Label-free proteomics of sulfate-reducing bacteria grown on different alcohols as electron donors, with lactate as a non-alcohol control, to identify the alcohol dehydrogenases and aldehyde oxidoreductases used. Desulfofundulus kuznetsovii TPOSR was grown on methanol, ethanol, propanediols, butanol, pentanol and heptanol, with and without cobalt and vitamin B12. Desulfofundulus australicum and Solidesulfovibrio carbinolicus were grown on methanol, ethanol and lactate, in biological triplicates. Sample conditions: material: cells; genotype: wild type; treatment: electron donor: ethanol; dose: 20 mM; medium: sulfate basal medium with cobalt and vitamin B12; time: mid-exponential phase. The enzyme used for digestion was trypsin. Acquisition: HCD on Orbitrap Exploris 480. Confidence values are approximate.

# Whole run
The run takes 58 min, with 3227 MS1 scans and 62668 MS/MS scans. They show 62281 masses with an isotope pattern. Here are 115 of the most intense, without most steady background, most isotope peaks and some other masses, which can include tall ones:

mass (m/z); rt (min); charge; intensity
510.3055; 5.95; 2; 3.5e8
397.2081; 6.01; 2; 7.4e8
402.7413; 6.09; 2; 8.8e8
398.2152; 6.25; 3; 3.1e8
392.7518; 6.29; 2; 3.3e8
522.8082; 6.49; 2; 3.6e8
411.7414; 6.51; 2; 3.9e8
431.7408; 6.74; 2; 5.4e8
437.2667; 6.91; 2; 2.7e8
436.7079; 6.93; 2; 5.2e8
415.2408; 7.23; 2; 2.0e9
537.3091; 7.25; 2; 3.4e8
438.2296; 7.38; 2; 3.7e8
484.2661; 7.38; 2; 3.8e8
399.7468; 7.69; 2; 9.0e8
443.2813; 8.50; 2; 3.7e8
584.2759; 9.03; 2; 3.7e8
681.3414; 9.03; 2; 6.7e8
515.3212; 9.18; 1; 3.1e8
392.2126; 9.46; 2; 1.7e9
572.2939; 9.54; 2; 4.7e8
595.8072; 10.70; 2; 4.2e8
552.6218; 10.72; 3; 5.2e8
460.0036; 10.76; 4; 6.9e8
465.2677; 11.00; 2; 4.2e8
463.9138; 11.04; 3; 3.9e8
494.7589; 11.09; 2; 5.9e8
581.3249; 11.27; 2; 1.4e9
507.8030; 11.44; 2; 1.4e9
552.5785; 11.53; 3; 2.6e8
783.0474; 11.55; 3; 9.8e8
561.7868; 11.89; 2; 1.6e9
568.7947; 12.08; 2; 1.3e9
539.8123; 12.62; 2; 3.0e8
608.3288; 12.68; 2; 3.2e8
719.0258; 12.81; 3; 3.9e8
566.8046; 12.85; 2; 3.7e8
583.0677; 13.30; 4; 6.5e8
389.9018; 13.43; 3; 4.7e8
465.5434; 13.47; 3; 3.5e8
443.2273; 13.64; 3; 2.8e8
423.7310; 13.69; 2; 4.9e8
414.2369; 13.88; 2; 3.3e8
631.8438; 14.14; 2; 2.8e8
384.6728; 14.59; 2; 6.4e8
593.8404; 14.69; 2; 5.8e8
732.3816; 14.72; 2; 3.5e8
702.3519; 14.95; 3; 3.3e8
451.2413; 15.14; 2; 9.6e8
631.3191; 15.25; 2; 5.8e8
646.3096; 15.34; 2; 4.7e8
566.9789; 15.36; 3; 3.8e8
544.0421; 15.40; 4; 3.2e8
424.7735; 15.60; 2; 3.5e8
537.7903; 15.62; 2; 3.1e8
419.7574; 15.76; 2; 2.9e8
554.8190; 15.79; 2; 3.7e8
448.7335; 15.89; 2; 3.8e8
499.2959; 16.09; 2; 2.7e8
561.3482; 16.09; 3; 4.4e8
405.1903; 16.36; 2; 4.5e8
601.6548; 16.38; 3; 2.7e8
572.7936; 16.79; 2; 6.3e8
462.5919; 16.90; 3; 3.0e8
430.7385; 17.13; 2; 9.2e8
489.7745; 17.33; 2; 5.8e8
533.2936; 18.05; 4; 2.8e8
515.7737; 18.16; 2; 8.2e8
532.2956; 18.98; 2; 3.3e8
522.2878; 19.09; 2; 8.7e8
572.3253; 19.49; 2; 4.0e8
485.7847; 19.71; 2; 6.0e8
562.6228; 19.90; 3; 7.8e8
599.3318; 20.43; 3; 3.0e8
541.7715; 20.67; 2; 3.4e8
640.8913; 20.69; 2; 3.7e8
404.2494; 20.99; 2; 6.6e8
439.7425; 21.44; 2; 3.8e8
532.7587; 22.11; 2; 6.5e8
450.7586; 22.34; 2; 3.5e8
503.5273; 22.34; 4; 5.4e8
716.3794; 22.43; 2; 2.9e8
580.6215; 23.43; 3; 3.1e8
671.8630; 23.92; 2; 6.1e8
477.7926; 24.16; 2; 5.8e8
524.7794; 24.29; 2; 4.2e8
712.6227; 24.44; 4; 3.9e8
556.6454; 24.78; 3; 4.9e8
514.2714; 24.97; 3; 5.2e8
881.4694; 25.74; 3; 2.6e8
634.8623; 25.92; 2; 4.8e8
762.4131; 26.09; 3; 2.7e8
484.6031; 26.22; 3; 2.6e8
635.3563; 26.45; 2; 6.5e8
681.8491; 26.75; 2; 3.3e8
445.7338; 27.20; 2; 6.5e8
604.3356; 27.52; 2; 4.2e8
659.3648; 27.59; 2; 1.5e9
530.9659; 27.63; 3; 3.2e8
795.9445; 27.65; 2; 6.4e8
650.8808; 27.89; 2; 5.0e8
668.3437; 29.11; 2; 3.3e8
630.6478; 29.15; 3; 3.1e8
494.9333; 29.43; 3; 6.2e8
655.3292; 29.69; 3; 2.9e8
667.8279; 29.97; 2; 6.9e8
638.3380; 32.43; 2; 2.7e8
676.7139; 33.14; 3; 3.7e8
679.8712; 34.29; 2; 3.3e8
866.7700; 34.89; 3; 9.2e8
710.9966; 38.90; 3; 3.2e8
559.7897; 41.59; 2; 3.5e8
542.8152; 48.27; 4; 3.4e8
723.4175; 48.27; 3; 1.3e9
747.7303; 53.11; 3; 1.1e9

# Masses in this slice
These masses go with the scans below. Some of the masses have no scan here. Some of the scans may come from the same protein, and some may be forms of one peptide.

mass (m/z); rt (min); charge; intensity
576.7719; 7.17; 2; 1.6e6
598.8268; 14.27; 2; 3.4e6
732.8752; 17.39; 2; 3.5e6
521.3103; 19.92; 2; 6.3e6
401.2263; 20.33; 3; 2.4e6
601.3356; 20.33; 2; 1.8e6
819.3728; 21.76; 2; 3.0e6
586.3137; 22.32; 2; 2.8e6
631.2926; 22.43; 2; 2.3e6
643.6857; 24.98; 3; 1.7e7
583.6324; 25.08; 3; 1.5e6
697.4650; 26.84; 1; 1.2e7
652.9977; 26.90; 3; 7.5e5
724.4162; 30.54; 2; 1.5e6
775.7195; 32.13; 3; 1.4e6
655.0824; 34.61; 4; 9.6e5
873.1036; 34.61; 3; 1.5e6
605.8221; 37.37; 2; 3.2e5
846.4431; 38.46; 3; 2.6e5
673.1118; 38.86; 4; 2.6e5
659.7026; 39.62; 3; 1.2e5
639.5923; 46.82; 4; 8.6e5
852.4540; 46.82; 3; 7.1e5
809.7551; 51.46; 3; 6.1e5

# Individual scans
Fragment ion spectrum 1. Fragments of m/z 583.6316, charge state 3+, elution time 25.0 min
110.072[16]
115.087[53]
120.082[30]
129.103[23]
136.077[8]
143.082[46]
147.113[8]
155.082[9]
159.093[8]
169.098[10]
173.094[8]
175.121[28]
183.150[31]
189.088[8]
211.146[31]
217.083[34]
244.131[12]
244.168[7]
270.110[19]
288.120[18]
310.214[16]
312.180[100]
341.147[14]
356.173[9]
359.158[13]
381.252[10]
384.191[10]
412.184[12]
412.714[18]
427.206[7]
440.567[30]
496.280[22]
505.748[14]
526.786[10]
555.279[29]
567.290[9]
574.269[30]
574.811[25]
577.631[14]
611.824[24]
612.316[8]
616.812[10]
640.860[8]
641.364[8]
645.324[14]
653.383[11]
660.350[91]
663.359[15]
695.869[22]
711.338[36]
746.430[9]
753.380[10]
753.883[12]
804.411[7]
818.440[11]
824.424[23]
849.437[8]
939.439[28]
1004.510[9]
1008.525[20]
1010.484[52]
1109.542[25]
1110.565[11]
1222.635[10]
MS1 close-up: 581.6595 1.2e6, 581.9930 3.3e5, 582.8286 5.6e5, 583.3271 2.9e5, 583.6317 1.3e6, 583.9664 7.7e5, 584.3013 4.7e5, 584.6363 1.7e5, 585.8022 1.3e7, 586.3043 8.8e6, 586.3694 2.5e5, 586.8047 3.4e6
First choice: AATDAPLVADIHFDHR [99%]
Peaks accounted for: y1 at 175.121 | y2 at 312.180 | y3 at 427.206 | y4 at 574.269 | y5 at 711.338 | y5++ at 356.173 | y6 at 824.424 | y6++ at 412.714 | y7 at 939.439 | y8 at 1010.484 | y8++ at 505.748 | y9 at 1109.542 | y9++ at 555.279 | y10 at 1222.635 | y10++ at 611.824 | y11++ at 660.350 | y12++ at 695.869 | y13++ at 753.380 | b2 at 143.082 | b3 at 244.131 | b4 at 359.158 | b4-H2O at 341.147 | b5-H2O at 412.184 | a2 at 115.087 | precursor-H2O+++ at 577.631 | internal AT-H2O at 155.082 | internal AP at 169.098 | internal AT at 173.094 | internal PL-CO at 183.150 | internal TD-CO at 189.088 | internal PL at 211.146 | internal TD at 217.083 | internal ATD-H2O at 270.110 | internal ATD at 288.120 | internal PLV at 310.214 | internal APLV at 381.252 | internal PLVAD at 496.280 | imm(H) at 110.072 | imm(F) at 120.082 | y13++ iso1 at 753.883

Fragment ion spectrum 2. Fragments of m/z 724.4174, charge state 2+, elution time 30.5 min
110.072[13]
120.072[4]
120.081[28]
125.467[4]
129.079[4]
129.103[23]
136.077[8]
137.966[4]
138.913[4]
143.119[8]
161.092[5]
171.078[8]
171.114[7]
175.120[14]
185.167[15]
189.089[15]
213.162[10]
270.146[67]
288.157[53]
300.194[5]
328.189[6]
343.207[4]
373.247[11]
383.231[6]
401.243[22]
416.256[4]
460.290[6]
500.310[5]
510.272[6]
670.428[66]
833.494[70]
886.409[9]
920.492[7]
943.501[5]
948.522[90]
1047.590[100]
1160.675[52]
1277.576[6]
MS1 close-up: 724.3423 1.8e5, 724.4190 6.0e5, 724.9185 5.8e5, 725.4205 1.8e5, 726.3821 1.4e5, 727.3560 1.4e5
First choice: TSVIVDYPIITAR [99%]
Peaks accounted for: y1 at 175.120 | y4 at 460.290 | y6 at 670.428 | y7 at 833.494 | y8 at 948.522 | y9 at 1047.590 | y10 at 1160.675 | b2 at 189.089 | b3 at 288.157 | b4 at 401.243 | b5 at 500.310 | b2-H2O at 171.078 | b3-H2O at 270.146 | b4-H2O at 383.231 | a2 at 161.092 | a4 at 373.247 | internal VI-CO at 185.167 | internal VI at 213.162 | internal SVI at 300.194 | internal IVD at 328.189 | imm(Y) at 136.077

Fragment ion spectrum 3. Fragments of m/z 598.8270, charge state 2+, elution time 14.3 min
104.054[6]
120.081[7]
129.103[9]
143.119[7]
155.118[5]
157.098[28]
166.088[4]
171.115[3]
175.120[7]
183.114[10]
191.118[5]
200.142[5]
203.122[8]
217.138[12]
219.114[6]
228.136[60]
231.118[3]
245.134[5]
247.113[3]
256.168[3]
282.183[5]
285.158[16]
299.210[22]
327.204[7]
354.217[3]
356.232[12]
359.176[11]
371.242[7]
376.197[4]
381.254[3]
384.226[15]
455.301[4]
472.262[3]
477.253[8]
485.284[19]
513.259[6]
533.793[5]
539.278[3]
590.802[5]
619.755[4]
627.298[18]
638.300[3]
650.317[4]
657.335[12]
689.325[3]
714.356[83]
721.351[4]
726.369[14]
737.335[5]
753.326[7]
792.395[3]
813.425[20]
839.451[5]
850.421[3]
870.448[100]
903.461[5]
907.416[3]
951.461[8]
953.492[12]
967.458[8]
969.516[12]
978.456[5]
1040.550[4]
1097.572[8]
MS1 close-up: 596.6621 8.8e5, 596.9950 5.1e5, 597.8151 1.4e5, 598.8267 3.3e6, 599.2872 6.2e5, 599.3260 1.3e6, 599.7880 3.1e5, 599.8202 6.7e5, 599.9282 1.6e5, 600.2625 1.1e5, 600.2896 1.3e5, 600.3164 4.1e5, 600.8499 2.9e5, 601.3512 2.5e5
First choice: VGAVGVGGDNPVR [99%]
Peaks accounted for: y1 at 175.120 | y3 at 371.242 | y4 at 485.284 | y6 at 657.335 | y7 at 714.356 | y8 at 813.425 | y9 at 870.448 | y10 at 969.516 | y11 at 1040.550 | y12 at 1097.572 | b2 at 157.098 | b3 at 228.136 | b4 at 327.204 | b5 at 384.226 | y3-NH3 at 354.217 | a2 at 129.103 | a3 at 200.142 | a4 at 299.210 | a5 at 356.232 | internal AV-CO at 143.119 | internal AV at 171.115 | internal VGV at 256.168 | internal GAVG at 285.158

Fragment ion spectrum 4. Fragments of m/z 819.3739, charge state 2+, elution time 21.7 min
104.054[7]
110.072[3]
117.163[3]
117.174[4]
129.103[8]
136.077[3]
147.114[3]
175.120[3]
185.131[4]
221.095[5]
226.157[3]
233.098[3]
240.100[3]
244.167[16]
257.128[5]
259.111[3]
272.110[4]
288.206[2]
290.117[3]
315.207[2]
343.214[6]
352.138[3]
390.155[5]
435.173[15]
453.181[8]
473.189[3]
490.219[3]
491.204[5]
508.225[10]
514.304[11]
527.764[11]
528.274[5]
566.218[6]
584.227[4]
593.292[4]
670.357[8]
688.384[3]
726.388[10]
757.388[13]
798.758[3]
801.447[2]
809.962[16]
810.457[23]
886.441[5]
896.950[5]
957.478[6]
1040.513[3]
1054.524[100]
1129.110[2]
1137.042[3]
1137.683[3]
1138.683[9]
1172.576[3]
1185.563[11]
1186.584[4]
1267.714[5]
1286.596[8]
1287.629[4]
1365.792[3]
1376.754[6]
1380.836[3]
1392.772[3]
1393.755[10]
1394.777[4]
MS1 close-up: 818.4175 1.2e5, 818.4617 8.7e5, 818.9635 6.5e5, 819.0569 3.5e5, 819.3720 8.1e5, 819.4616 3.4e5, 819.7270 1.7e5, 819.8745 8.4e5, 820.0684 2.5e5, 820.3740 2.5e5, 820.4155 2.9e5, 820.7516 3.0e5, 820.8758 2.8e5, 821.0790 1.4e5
First choice: YGMTMPAESPTEPAR [99%]
Peaks accounted for: y1 at 175.120 | y3 at 343.214 | y6 at 670.357 | y7 at 757.388 | y8 at 886.441 | y9 at 957.478 | y10 at 1054.524 | y10++ at 527.764 | y11 at 1185.563 | y11++ at 593.292 | y12 at 1286.596 | b2 at 221.095 | b3 at 352.138 | b4 at 453.181 | b5 at 584.227 | b4-H2O at 435.173 | b5-H2O at 566.218 | internal MT at 233.098 | internal GMT-H2O at 272.110 | internal GMT at 290.117 | imm(M) at 104.054 | imm(Y) at 136.077

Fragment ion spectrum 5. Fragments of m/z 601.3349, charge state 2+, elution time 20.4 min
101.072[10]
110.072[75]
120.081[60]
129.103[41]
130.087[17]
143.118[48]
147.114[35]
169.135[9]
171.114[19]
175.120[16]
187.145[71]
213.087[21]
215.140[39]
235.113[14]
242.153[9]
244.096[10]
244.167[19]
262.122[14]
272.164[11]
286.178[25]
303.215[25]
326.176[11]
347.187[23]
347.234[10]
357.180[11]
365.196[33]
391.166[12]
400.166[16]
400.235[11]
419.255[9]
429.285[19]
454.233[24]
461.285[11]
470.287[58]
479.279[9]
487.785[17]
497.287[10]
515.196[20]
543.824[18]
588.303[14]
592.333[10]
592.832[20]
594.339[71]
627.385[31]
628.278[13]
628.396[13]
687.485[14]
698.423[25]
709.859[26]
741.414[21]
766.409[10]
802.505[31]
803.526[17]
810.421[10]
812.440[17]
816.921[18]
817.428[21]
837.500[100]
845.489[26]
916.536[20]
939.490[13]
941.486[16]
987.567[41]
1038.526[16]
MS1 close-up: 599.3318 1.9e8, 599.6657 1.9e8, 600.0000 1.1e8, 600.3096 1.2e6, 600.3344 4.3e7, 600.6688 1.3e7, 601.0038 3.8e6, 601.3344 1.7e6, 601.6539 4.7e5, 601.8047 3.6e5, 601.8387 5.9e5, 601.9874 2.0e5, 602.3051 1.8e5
First choice: DFHDIKVSLK [99%]
Peaks accounted for: y1 at 147.114 | y3 at 347.234 | y6 at 687.485 | y7 at 802.505 | y8++ at 470.287 | y9++ at 543.824 | b3 at 400.166 | b4 at 515.196 | b5 at 628.278 | y1-H2O at 129.103 | y1-NH3 at 130.087 | y8-H2O++ at 461.285 | b9-NH3 at 1038.526 | a2 at 235.113 | precursor-H2O++ at 592.333 | precursor-NH3++ at 592.832 | imm(H) at 110.072 | imm(F) at 120.081

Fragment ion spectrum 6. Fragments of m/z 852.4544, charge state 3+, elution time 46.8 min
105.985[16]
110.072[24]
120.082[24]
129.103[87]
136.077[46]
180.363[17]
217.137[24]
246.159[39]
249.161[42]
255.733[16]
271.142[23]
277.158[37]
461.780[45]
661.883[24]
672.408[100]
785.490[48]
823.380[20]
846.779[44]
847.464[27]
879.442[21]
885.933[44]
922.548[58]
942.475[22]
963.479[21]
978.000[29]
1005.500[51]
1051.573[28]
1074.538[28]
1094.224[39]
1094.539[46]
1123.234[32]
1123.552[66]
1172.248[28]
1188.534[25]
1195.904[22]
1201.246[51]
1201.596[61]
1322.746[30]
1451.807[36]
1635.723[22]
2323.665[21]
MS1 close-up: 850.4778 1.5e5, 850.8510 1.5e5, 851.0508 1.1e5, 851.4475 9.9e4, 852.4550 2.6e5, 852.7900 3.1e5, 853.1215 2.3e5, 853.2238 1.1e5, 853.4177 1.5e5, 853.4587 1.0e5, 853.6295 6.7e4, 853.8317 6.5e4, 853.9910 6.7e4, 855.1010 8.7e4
First choice: KYGGPTAQAMVESALEHIALLEAR [90%]
Peaks accounted for: y2 at 246.159 | y6 at 672.408 | y7 at 785.490 | y8 at 922.548 | y8++ at 461.780 | y9 at 1051.573 | y12 at 1322.746 | y12++ at 661.883 | y13 at 1451.807 | b10 at 1005.500 | b17++ at 885.933 | b18++ at 942.475 | b19++ at 978.000 | precursor-NH3+++ at 846.779 | internal AQA at 271.142 | imm(H) at 110.072 | imm(Y) at 136.077

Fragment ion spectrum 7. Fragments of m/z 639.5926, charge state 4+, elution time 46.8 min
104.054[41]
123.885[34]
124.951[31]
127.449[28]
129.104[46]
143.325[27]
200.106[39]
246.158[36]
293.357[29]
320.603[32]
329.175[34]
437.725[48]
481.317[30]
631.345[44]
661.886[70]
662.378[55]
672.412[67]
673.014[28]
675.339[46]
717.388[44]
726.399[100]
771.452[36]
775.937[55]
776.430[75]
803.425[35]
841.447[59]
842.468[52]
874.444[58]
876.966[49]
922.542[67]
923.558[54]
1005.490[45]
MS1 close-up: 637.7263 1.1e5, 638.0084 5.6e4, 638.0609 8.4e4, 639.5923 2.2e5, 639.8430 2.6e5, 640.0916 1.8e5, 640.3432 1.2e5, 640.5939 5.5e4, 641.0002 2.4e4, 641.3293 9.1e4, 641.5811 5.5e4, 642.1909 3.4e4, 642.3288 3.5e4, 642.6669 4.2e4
Same neutral mass as scan 6, at another charge and at about the same time. The peaks in common include scan 6's b10, y2, y6, y8 and y12++.
First choice: KYGGPTAQAMVESALEHIALLEAR [90%]
Peaks accounted for: y2 at 246.158 | y6 at 672.412 | y8 at 922.542 | y12++ at 661.886 | y13++ at 726.399 | y14++ at 775.937 | y15++ at 841.447 | y16++ at 876.966 | y20+++ at 717.388 | b7 at 675.339 | b9 at 874.444 | b9++ at 437.725 | b10 at 1005.490 | b7-H2O++ at 329.175 | imm(M) at 104.054

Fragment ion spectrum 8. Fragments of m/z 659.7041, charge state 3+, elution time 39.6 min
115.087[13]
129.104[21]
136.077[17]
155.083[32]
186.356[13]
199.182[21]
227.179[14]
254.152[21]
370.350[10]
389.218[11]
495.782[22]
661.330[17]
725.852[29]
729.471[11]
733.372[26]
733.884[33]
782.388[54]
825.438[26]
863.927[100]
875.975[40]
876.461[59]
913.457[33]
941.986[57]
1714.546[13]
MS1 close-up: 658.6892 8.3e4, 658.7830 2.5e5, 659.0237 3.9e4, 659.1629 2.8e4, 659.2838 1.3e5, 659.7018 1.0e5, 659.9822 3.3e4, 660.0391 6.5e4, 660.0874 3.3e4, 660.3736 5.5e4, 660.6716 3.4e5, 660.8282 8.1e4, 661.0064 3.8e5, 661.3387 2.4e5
First choice: unassigned

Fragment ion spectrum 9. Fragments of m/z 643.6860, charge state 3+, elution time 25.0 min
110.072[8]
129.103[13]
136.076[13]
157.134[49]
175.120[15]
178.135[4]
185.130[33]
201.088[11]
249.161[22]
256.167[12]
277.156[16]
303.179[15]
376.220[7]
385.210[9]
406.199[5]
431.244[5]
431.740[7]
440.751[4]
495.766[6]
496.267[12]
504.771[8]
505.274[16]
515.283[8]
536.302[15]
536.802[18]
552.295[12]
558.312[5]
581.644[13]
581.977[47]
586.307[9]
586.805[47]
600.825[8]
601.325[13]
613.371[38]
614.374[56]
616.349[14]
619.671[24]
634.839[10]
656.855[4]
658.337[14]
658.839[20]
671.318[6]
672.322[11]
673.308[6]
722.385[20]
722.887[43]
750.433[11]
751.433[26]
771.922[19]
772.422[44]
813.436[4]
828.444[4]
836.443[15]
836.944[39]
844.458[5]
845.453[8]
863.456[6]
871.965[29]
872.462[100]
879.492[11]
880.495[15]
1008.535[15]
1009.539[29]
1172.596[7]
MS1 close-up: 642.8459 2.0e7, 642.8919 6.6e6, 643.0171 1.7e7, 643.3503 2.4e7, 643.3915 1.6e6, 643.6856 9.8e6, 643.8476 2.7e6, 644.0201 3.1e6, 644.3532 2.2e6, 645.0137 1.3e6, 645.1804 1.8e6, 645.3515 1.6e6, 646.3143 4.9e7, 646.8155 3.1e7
First choice: no confident match

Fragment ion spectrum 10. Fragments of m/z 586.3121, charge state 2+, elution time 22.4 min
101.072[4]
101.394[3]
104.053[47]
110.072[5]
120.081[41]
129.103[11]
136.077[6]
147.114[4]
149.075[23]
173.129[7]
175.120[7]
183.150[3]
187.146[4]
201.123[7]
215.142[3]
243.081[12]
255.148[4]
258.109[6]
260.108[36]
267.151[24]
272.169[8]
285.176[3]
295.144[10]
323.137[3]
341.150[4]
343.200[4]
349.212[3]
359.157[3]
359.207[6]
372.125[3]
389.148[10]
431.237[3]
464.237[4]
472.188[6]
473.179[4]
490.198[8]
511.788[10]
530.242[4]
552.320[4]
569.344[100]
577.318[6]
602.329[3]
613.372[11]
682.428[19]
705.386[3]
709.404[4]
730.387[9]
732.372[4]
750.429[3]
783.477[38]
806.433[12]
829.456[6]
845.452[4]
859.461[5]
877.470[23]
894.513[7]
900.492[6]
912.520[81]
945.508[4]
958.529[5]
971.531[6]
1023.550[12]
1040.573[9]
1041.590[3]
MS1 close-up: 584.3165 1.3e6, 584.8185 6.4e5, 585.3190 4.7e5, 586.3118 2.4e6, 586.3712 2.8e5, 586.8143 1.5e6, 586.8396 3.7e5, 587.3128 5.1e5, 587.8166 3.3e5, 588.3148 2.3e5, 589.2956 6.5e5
First choice: MQETLPLSPR [99%]
Peaks accounted for: y1 at 175.120 | y3 at 359.207 | y5 at 569.344 | y5++ at 285.176 | y6 at 682.428 | y7 at 783.477 | y8 at 912.520 | y9 at 1040.573 | b2 at 260.108 | b3 at 389.148 | b4 at 490.198 | y2-NH3 at 255.148 | y5-NH3 at 552.320 | y8-H2O at 894.513 | y9-NH3 at 1023.550 | y9-H2O++ at 511.788 | b2-NH3 at 243.081 | b3-NH3 at 372.125 | b4-H2O at 472.188 | internal LS-CO at 173.129 | internal TL-CO at 187.146 | internal LS at 201.123 | internal TL at 215.142 | internal QE at 258.109 | internal QET-H2O at 341.150 | internal QET at 359.157 | imm(Q) at 101.072 | imm(M) at 104.053

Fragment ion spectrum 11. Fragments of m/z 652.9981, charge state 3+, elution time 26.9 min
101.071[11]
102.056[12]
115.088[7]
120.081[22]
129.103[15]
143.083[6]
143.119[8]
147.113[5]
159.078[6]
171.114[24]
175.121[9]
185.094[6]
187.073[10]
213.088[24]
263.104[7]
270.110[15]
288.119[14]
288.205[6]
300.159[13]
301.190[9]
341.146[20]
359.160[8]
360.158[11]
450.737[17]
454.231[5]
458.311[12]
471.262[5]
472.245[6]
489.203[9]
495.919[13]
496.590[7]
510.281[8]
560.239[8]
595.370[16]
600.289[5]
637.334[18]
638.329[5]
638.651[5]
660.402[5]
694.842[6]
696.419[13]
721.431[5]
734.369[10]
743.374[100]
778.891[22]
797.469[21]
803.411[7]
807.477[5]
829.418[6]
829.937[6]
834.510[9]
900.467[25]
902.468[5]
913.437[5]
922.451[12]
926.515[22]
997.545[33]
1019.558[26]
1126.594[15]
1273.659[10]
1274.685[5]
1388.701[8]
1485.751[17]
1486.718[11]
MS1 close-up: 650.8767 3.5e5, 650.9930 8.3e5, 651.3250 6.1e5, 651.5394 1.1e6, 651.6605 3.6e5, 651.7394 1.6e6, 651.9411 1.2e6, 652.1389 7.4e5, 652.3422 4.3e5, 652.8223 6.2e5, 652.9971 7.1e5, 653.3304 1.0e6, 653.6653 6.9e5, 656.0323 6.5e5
First choice: IGETAPDFEAETTHGILR [99%]
Peaks accounted for: y1 at 175.121 | y2 at 288.205 | y4 at 458.311 | y5 at 595.370 | y6 at 696.419 | y7 at 797.469 | y8 at 926.515 | y9 at 997.545 | y10 at 1126.594 | y11 at 1273.659 | y11++ at 637.334 | y12 at 1388.701 | y12++ at 694.842 | y13 at 1485.751 | y13++ at 743.374 | y14++ at 778.891 | y15++ at 829.418 | y17++ at 922.451 | b2 at 171.114 | b3 at 300.159 | b5 at 472.245 | y13-H2O++ at 734.369 | y17-H2O++ at 913.437 | b5-H2O at 454.231 | a2 at 143.119 | internal GE-CO at 159.078 | internal PD-CO at 185.094 | internal GE at 187.073 | internal PD at 213.088 | internal DF at 263.104 | internal GET-H2O at 270.110 | internal GET at 288.119 | internal GETA at 359.160 | internal PDF at 360.158 | internal PDFE at 489.203 | internal PDFEA at 560.239 | imm(E) at 102.056 | imm(F) at 120.081

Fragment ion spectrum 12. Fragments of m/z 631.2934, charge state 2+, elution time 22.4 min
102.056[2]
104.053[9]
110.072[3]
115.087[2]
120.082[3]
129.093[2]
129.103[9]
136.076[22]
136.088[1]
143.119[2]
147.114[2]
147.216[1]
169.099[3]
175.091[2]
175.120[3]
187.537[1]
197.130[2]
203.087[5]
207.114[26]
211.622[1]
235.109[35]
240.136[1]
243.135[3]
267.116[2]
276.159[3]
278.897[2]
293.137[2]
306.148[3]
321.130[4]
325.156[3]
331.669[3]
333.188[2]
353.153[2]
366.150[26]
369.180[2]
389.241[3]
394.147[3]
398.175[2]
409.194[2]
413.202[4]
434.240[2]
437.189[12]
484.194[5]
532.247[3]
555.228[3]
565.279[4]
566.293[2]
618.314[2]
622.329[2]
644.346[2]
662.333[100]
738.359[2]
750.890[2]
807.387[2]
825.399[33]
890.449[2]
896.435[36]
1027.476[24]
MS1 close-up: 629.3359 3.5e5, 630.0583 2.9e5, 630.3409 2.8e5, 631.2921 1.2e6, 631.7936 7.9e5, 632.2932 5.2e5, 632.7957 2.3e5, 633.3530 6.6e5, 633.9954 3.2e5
First choice: AYMAYPMTTGR [99%]
Peaks accounted for: y1 at 175.120 | y3 at 333.188 | y4 at 434.240 | y5 at 565.279 | y6 at 662.333 | y6++ at 331.669 | y7 at 825.399 | y7++ at 413.202 | y8 at 896.435 | y9 at 1027.476 | b2 at 235.109 | b3 at 366.150 | b4 at 437.189 | y7-H2O at 807.387 | a2 at 207.114 | a4 at 409.194 | internal MA-CO at 175.091 | internal MA at 203.087 | imm(M) at 104.053 | imm(Y) at 136.076

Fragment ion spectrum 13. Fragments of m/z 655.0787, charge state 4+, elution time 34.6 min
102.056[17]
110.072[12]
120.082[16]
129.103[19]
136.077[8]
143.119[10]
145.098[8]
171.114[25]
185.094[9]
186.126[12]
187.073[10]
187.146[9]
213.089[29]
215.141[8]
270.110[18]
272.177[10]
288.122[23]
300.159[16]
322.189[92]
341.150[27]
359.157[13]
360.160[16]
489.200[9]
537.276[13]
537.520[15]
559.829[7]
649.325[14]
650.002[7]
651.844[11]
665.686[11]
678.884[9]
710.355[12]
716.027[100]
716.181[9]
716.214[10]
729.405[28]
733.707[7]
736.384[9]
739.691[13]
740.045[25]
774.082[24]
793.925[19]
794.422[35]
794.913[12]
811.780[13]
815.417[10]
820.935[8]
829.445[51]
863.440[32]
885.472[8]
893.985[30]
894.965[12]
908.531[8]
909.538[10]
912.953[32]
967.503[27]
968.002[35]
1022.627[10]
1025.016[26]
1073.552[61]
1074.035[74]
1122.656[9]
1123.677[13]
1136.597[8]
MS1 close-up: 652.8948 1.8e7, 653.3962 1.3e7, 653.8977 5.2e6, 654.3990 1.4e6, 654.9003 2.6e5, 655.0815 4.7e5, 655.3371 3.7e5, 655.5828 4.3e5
Compared with scan 11, this peptide measures about 660.31 Da heavier. The peaks in common include that scan's b2 and b3. Moved by the same mass, divided by the ion's charge: scan 11's y11++ to 967.503 (y16++ here), y12++ to 1025.016 (y17++ here), y13++ to 1073.552 (y18++ here).
First choice: IGETAPDFEAETTHGILRLEDFR [90%]
Peaks accounted for: y2 at 322.189 | y9++ at 559.829 | y11++ at 678.884 | y12++ at 729.405 | y13++ at 793.925 | y14++ at 829.445 | y16++ at 967.503 | y17++ at 1025.016 | y18++ at 1073.552 | y18+++ at 716.027 | b2 at 171.114 | b3 at 300.159 | y14-NH3++ at 820.935 | a2 at 143.119 | internal PD-CO at 185.094 | internal GE at 187.073 | internal PD at 213.089 | internal GET-H2O at 270.110 | internal GET at 288.122 | internal GETA at 359.157 | internal PDF at 360.160 | internal PDFE at 489.200 | imm(E) at 102.056 | imm(H) at 110.072 | imm(F) at 120.082 | y13++ iso1 at 794.422 | y16++ iso1 at 968.002

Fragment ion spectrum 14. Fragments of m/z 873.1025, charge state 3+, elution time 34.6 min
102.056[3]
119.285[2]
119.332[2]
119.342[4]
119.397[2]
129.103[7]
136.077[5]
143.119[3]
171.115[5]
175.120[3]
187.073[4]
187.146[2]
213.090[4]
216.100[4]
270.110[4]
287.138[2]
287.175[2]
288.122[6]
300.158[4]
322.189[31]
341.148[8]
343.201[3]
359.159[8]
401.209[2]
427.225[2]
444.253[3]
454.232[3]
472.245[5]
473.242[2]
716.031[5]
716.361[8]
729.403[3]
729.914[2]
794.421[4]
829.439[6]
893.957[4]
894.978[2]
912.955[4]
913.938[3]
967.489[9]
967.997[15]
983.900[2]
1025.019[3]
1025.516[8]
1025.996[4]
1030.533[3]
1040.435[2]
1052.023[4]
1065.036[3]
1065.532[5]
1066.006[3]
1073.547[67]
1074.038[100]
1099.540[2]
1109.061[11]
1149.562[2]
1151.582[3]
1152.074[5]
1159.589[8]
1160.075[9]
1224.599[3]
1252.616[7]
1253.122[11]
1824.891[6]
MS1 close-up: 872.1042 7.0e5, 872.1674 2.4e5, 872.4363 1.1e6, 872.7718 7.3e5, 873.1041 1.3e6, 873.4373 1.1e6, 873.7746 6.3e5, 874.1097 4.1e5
The same neutral mass as scan 13, at another charge and at about the same time. Shared peaks include that scan's b2, b3, y2, y12++, y14++, y16++, y17++ and y18++.
First choice: IGETAPDFEAETTHGILRLEDFR [90%]
Peaks accounted for: y1 at 175.120 | y2 at 322.189 | y12++ at 729.403 | y14++ at 829.439 | y15++ at 893.957 | y16++ at 967.489 | y17++ at 1025.019 | y18++ at 1073.547 | y19++ at 1109.061 | y20++ at 1159.589 | y22++ at 1252.616 | b2 at 171.115 | b3 at 300.158 | b4 at 401.209 | b5 at 472.245 | y18-NH3++ at 1065.036 | b5-H2O at 454.232 | a2 at 143.119 | internal GET-H2O at 270.110 | internal GET at 288.122 | internal GETA at 359.159 | imm(E) at 102.056 | y16++ iso1 at 967.997 | y18-NH3++ iso1 at 1065.532 | y22++ iso1 at 1253.122

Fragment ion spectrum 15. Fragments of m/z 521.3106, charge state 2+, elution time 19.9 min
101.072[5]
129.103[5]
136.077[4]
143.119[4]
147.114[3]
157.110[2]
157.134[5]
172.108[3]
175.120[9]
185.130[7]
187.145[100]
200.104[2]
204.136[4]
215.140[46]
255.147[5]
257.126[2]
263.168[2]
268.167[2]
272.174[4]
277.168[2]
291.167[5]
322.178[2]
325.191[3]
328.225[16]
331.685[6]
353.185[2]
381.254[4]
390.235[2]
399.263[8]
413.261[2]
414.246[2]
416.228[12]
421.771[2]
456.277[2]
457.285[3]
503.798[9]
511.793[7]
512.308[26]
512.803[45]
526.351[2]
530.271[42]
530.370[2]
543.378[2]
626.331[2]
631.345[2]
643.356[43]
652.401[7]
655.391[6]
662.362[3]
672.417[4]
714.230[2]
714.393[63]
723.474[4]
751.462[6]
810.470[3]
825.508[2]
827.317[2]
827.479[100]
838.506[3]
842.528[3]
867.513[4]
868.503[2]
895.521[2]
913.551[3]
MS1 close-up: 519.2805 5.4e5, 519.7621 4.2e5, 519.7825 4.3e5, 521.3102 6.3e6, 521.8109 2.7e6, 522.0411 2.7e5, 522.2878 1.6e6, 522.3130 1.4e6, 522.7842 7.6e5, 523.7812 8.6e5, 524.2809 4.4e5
First choice: TILAINGSPR [99%]
Peaks accounted for: y1 at 175.120 | y2 at 272.174 | y4 at 416.228 | y5 at 530.271 | y6 at 643.356 | y6++ at 322.178 | y7 at 714.393 | y8 at 827.479 | y8++ at 414.246 | b2 at 215.140 | b3 at 328.225 | b4 at 399.263 | y1-H2O at 157.110 | y2-NH3 at 255.147 | y5-NH3++ at 257.126 | y6-NH3 at 626.331 | b4-H2O at 381.254 | a2 at 187.145 | precursor-H2O++ at 512.308 | internal LA-CO at 157.134 | internal LA at 185.130
Probable co-eluting peptide: RLWPVVSGK (2+), giving y1 at 147.114 | y2 at 204.136 | y3 at 291.167 | y4 at 390.235 | b3 at 456.277 | b5 at 652.401 | b6 at 751.462 | b8 at 895.521

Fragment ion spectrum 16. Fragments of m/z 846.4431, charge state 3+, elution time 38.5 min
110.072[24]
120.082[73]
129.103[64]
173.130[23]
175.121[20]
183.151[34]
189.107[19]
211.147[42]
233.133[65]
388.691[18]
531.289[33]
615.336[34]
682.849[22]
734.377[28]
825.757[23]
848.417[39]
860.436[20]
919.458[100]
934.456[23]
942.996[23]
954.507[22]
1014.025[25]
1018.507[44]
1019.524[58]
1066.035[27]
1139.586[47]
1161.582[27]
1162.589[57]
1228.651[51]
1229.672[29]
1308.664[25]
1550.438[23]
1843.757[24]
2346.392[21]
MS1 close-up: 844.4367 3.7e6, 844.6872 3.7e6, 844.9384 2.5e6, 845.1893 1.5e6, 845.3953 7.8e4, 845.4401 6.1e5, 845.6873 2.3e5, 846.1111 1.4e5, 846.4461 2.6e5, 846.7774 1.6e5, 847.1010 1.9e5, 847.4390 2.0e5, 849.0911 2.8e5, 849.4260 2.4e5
First choice: SLEEKFGAAIDFPLVADTTGEVAR with an M+1 precursor [90%]
Peaks accounted for: y1 at 175.121 | y5 at 531.289 | y8 at 848.417 | y9 at 919.458 | y10 at 1018.507 | y12 at 1228.651 | b6 at 734.377 | b11 at 1161.582 | b12 at 1308.664 | a2 at 173.130 | imm(F) at 120.082 | b11 iso1 at 1162.589

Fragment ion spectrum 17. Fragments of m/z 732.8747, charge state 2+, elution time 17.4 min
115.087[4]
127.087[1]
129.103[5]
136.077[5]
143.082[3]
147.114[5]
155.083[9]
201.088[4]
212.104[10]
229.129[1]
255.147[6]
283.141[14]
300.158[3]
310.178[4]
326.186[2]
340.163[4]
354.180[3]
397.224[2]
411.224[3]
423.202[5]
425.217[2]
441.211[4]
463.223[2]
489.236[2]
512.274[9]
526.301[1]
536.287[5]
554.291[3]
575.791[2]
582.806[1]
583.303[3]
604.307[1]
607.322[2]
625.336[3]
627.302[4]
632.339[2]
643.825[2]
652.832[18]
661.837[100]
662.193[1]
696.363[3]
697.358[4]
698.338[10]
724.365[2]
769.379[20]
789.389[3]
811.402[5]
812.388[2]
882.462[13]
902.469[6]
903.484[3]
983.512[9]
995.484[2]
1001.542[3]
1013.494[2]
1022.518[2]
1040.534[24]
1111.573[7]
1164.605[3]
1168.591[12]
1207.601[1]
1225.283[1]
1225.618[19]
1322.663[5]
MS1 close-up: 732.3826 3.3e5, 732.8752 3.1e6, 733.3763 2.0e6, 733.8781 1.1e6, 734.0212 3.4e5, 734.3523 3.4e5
First choice: AAPGGAGTLAADTTYK [99%]
Peaks accounted for: y1 at 147.114 | y2 at 310.178 | y3 at 411.224 | y4 at 512.274 | y5 at 627.302 | y6 at 698.338 | y7 at 769.379 | y8 at 882.462 | y9 at 983.512 | y10 at 1040.534 | y11 at 1111.573 | y12 at 1168.591 | y13 at 1225.618 | y14 at 1322.663 | y14++ at 661.837 | y15++ at 697.358 | b2 at 143.082 | b5 at 354.180 | b6 at 425.217 | y1-H2O at 129.103 | y10-H2O at 1022.518 | y12-H2O++ at 575.791 | y13-H2O at 1207.601 | y13-H2O++ at 604.307 | y14-H2O++ at 652.832 | a2 at 115.087 | a5 at 326.186 | a6 at 397.224 | precursor-NH3++ at 724.365 | internal PG-CO at 127.087 | internal PG at 155.083 | internal PGG at 212.104 | internal APGG at 283.141 | internal PGGAG at 340.163 | internal PGGAGT at 441.211 | imm(Y) at 136.077

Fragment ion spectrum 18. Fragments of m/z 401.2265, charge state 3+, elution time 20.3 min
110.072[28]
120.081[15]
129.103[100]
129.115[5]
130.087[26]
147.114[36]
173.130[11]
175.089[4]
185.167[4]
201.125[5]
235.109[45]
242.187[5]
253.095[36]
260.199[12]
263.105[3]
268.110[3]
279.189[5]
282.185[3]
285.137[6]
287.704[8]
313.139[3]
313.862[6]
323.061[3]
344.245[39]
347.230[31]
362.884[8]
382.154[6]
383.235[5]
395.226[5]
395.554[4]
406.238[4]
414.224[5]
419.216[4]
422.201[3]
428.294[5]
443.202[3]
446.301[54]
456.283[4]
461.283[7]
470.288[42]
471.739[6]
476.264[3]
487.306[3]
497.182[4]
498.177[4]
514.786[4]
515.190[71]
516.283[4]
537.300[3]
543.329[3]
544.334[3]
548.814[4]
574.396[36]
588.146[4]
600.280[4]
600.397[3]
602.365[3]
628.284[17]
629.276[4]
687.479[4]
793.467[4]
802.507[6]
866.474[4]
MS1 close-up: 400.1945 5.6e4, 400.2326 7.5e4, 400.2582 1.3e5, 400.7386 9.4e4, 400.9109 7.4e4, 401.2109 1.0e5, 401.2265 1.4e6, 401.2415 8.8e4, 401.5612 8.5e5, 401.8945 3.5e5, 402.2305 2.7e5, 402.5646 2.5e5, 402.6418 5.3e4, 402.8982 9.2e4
The same neutral mass as scan 5, in a different charge state and at about the same time. The peaks in common include that scan's b4, b5, y1, y3, y6, y7 and y8++.
First choice: DFHDIKVSLK [99%]
Peaks accounted for: y1 at 147.114 | y2 at 260.199 | y3 at 347.230 | y4 at 446.301 | y5 at 574.396 | y5++ at 287.704 | y6 at 687.479 | y6++ at 344.245 | y7 at 802.507 | y8++ at 470.288 | y8+++ at 313.862 | y9+++ at 362.884 | b2 at 263.105 | b4 at 515.190 | b5 at 628.284 | b8++ at 471.739 | y1-H2O at 129.103 | y1-NH3 at 130.087 | y2-H2O at 242.187 | y4-H2O at 428.294 | y5-NH3++ at 279.189 | y8-H2O++ at 461.283 | b3-H2O at 382.154 | b4-H2O at 497.182 | b7-H2O++ at 419.216 | a2 at 235.109 | a5 at 600.280 | precursor-H2O+++ at 395.226 | precursor-NH3+++ at 395.554 | internal SL-CO at 173.130 | internal SL at 201.125 | internal HD at 253.095 | internal FH at 285.137 | internal DIKV at 456.283 | imm(H) at 110.072 | imm(F) at 120.081

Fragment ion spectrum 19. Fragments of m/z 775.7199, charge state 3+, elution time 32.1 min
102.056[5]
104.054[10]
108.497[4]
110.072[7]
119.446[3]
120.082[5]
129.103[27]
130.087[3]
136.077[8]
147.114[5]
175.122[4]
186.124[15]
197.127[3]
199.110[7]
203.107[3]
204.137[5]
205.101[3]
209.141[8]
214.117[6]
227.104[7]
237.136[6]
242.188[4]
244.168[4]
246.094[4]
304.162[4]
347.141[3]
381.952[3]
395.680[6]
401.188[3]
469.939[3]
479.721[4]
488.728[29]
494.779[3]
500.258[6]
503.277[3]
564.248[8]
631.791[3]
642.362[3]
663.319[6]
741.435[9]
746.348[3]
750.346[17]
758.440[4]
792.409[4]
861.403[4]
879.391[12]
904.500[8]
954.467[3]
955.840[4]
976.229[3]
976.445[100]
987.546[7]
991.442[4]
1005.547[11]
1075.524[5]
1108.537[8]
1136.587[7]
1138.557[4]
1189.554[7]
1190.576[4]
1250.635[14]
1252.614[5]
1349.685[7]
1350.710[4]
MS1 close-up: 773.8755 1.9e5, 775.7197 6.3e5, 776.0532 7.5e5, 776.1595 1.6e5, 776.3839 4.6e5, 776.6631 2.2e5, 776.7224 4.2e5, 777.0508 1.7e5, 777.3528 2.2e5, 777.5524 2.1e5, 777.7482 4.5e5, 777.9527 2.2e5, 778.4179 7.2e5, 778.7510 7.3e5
First choice: KIPTAMVYTMNVPESVMEER [99%]
Peaks accounted for: y1 at 175.122 | y2 at 304.162 | y4 at 564.248 | y5 at 663.319 | y6 at 750.346 | y7 at 879.391 | y8 at 976.445 | y8++ at 488.728 | y9 at 1075.524 | y10 at 1189.554 | b2 at 242.188 | b6 at 642.362 | b7 at 741.435 | b8 at 904.500 | b9 at 1005.547 | b9++ at 503.277 | b10 at 1136.587 | b11 at 1250.635 | b12 at 1349.685 | y8-H2O++ at 479.721 | b9-H2O at 987.546 | internal NV-CO at 186.124 | internal PT at 199.110 | internal NV at 214.117 | internal PE at 227.104 | internal MN at 246.094 | internal TMN at 347.141 | internal PTAM at 401.188 | internal PTAMV at 500.258 | imm(E) at 102.056 | imm(M) at 104.054 | imm(Y) at 136.077

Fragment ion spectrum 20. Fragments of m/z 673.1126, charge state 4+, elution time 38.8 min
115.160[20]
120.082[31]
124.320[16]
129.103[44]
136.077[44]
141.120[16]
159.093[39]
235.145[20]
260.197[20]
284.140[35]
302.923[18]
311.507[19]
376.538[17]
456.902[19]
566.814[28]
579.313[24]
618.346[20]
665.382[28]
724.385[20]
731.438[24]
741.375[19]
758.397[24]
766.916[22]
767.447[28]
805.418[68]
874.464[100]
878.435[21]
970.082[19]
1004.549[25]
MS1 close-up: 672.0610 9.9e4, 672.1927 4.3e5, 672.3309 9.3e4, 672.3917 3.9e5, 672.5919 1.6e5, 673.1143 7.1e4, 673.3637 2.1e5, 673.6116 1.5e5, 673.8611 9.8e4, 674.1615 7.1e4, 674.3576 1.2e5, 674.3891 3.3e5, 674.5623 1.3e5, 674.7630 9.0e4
First choice: unknown

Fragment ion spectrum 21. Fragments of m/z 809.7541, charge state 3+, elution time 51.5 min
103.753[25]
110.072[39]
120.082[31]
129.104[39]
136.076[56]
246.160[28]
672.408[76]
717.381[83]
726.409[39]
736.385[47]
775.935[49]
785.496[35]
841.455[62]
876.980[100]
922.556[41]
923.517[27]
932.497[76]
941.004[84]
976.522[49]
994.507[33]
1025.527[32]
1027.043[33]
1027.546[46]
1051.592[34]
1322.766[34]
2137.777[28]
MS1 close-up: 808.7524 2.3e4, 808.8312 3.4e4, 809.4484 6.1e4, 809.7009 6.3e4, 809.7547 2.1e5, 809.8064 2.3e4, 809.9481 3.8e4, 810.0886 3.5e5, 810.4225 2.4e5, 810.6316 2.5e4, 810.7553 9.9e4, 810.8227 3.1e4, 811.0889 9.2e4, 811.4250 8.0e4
Compared with scan 7, this peptide measures about 128.10 Da lighter. The peaks in common include that scan's y2, y6, y8, y13++, y14++, y15++ and y16++.
First choice: YGGPTAQAMVESALEHIALLEAR [99%]
Peaks accounted for: y2 at 246.160 | y6 at 672.408 | y7 at 785.496 | y8 at 922.556 | y9 at 1051.592 | y12 at 1322.766 | y13++ at 726.409 | y14++ at 775.935 | y15++ at 841.455 | y16++ at 876.980 | y17++ at 941.004 | y18++ at 976.522 | b20++ at 1027.043 | y13-H2O++ at 717.381 | y17-NH3++ at 932.497 | imm(H) at 110.072 | imm(Y) at 136.076 | b20++ iso1 at 1027.546

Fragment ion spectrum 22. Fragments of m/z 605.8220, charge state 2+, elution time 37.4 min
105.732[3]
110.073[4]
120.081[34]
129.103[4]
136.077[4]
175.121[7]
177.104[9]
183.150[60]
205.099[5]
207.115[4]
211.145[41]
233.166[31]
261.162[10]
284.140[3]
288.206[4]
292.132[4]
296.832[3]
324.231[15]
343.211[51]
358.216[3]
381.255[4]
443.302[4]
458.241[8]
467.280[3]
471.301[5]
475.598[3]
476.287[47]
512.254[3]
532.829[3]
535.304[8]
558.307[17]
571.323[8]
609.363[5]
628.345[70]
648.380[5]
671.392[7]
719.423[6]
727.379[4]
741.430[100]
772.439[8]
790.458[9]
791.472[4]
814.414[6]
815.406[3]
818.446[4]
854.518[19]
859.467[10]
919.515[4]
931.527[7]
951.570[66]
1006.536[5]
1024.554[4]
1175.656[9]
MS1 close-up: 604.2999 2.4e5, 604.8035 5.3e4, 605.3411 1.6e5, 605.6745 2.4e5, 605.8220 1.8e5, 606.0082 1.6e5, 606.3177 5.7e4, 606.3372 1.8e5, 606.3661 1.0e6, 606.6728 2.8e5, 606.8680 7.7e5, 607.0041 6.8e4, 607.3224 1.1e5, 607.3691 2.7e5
First choice: GFSFTIPAGWK [90%]
Peaks accounted for: y5 at 558.307 | y6 at 671.392 | y7 at 772.439 | y8 at 919.515 | y9 at 1006.536 | b2 at 205.099 | b3 at 292.132 | y1-H2O at 129.103 | a2 at 177.104 | imm(F) at 120.081
Probable co-eluting peptide: FLPILGIDPAR (2+), giving y1 at 175.121 | b2 at 261.162 | y3 at 343.211 | b3 at 358.216 | y4 at 458.241 | b4 at 471.301 | y5 at 571.323 | y6 at 628.345 | y7 at 741.430 | y8 at 854.518 | y9 at 951.570

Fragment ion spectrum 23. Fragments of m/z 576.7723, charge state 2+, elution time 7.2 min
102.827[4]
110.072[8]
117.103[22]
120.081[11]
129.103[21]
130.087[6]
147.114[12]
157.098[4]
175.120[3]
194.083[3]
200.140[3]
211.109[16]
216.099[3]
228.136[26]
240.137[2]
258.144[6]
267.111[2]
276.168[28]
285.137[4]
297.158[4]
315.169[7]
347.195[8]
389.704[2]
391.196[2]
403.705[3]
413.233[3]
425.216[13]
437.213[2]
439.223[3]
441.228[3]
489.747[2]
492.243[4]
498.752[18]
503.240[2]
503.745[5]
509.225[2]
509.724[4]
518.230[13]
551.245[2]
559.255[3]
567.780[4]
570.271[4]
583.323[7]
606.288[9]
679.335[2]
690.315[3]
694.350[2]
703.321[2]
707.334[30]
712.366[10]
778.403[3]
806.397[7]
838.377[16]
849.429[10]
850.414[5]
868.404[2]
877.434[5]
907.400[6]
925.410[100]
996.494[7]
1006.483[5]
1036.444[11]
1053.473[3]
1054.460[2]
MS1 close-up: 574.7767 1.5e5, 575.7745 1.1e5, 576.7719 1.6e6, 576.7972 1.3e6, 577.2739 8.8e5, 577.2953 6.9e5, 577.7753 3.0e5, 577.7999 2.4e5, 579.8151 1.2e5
First choice: VQSMTNTDTR [99%]
Peaks accounted for: y1 at 175.120 | y2 at 276.168 | y3 at 391.196 | y4 at 492.243 | y5 at 606.288 | y6 at 707.334 | y7 at 838.377 | y8 at 925.410 | y9 at 1053.473 | b2 at 228.136 | b3 at 315.169 | y6-NH3 at 690.315 | y8-H2O at 907.400 | y9-NH3 at 1036.444 | y9-H2O++ at 518.230 | b2-NH3 at 211.109 | b3-H2O at 297.158 | a2 at 200.140 | internal QS at 216.099
Probable co-eluting peptide: GVFHEHVAEK (2+), giving y1 at 147.114 | b2 at 157.098 | y3 at 347.195 | b4 at 441.228 | b5 at 570.271 | y5 at 583.323 | y6 at 712.366 | b7 at 806.397 | y7 at 849.429 | b8 at 877.434 | y8 at 996.494 | b9 at 1006.483

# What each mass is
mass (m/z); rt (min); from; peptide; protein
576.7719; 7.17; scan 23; VQSMTNTDTR; ispG
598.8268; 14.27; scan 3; VGAVGVGGDNPVR; ispG
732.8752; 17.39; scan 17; AAPGGAGTLAADTTYK; DUF1795 domain-containing protein (A0A4P6HZL8)
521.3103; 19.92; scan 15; TILAINGSPR; Flavodoxin (A0A4P6HYE4)
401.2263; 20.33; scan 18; DFHDIKVSLK; ispG
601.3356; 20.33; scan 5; DFHDIKVSLK; ispG
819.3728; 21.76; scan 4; YGMTMPAESPTEPAR; Peroxiredoxin (A0A4P6HJC4)
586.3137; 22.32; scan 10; MQETLPLSPR; ispG
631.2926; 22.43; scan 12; AYMAYPMTTGR; Peroxiredoxin (A0A4P6HJC4)
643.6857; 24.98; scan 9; unassigned; -
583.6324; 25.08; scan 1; AATDAPLVADIHFDHR; ispG
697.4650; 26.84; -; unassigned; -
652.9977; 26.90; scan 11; IGETAPDFEAETTHGILR; Peroxiredoxin (A0A4P6HJC4)
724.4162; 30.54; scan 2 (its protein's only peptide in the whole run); TSVIVDYPIITAR; Type 1 glutamine amidotransferase domain-containing protein (A0A4P6HM33) (rests on one peptide)
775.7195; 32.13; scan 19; KIPTAMVYTMNVPESVMEER; Flavodoxin (A0A4P6HYE4)
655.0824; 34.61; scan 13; IGETAPDFEAETTHGILRLEDFR; Peroxiredoxin (A0A4P6HJC4)
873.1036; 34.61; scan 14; IGETAPDFEAETTHGILRLEDFR; Peroxiredoxin (A0A4P6HJC4)
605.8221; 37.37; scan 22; GFSFTIPAGWK; DUF1795 domain-containing protein (A0A4P6HZL8)
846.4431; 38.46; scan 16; SLEEKFGAAIDFPLVADTTGEVAR with an M+1 precursor; Peroxiredoxin (A0A4P6HJC4)
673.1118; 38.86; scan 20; unassigned; -
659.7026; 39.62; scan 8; unassigned; -
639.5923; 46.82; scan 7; KYGGPTAQAMVESALEHIALLEAR; ispG
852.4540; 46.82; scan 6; KYGGPTAQAMVESALEHIALLEAR; ispG
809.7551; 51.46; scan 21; YGGPTAQAMVESALEHIALLEAR; ispG

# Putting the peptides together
- Scans 1, 3, 5, 6, 7, 10, 18, 21 and 23: 7 peptides of 4-hydroxy-3-methylbut-2-en-1-yl diphosphate synthase (flavodoxin) (ispG, A0A4P6HJW6, Solidesulfovibrio carbinolicus). These scans cover residues 1-10, 18-40, 78-93 and 149-182 of its 367 residues.
- Scans 4, 11, 12, 13, 14 and 16: 5 peptides of Peroxiredoxin (C3Y92_04570, A0A4P6HJC4, Solidesulfovibrio carbinolicus). These scans cover residues 12-34, 89-112, 114-128 and 141-151 of its 216 residues.
- Scans 15 and 19: 2 peptides of Flavodoxin (C3Y92_03460, A0A4P6HYE4, Solidesulfovibrio carbinolicus). These scans cover residues 2-11 and 123-142 of its 217 residues.
- Scans 17 and 22: 2 peptides of DUF1795 domain-containing protein (C3Y92_06290, A0A4P6HZL8, Solidesulfovibrio carbinolicus). These scans cover residues 53-68 and 73-83 of its 213 residues.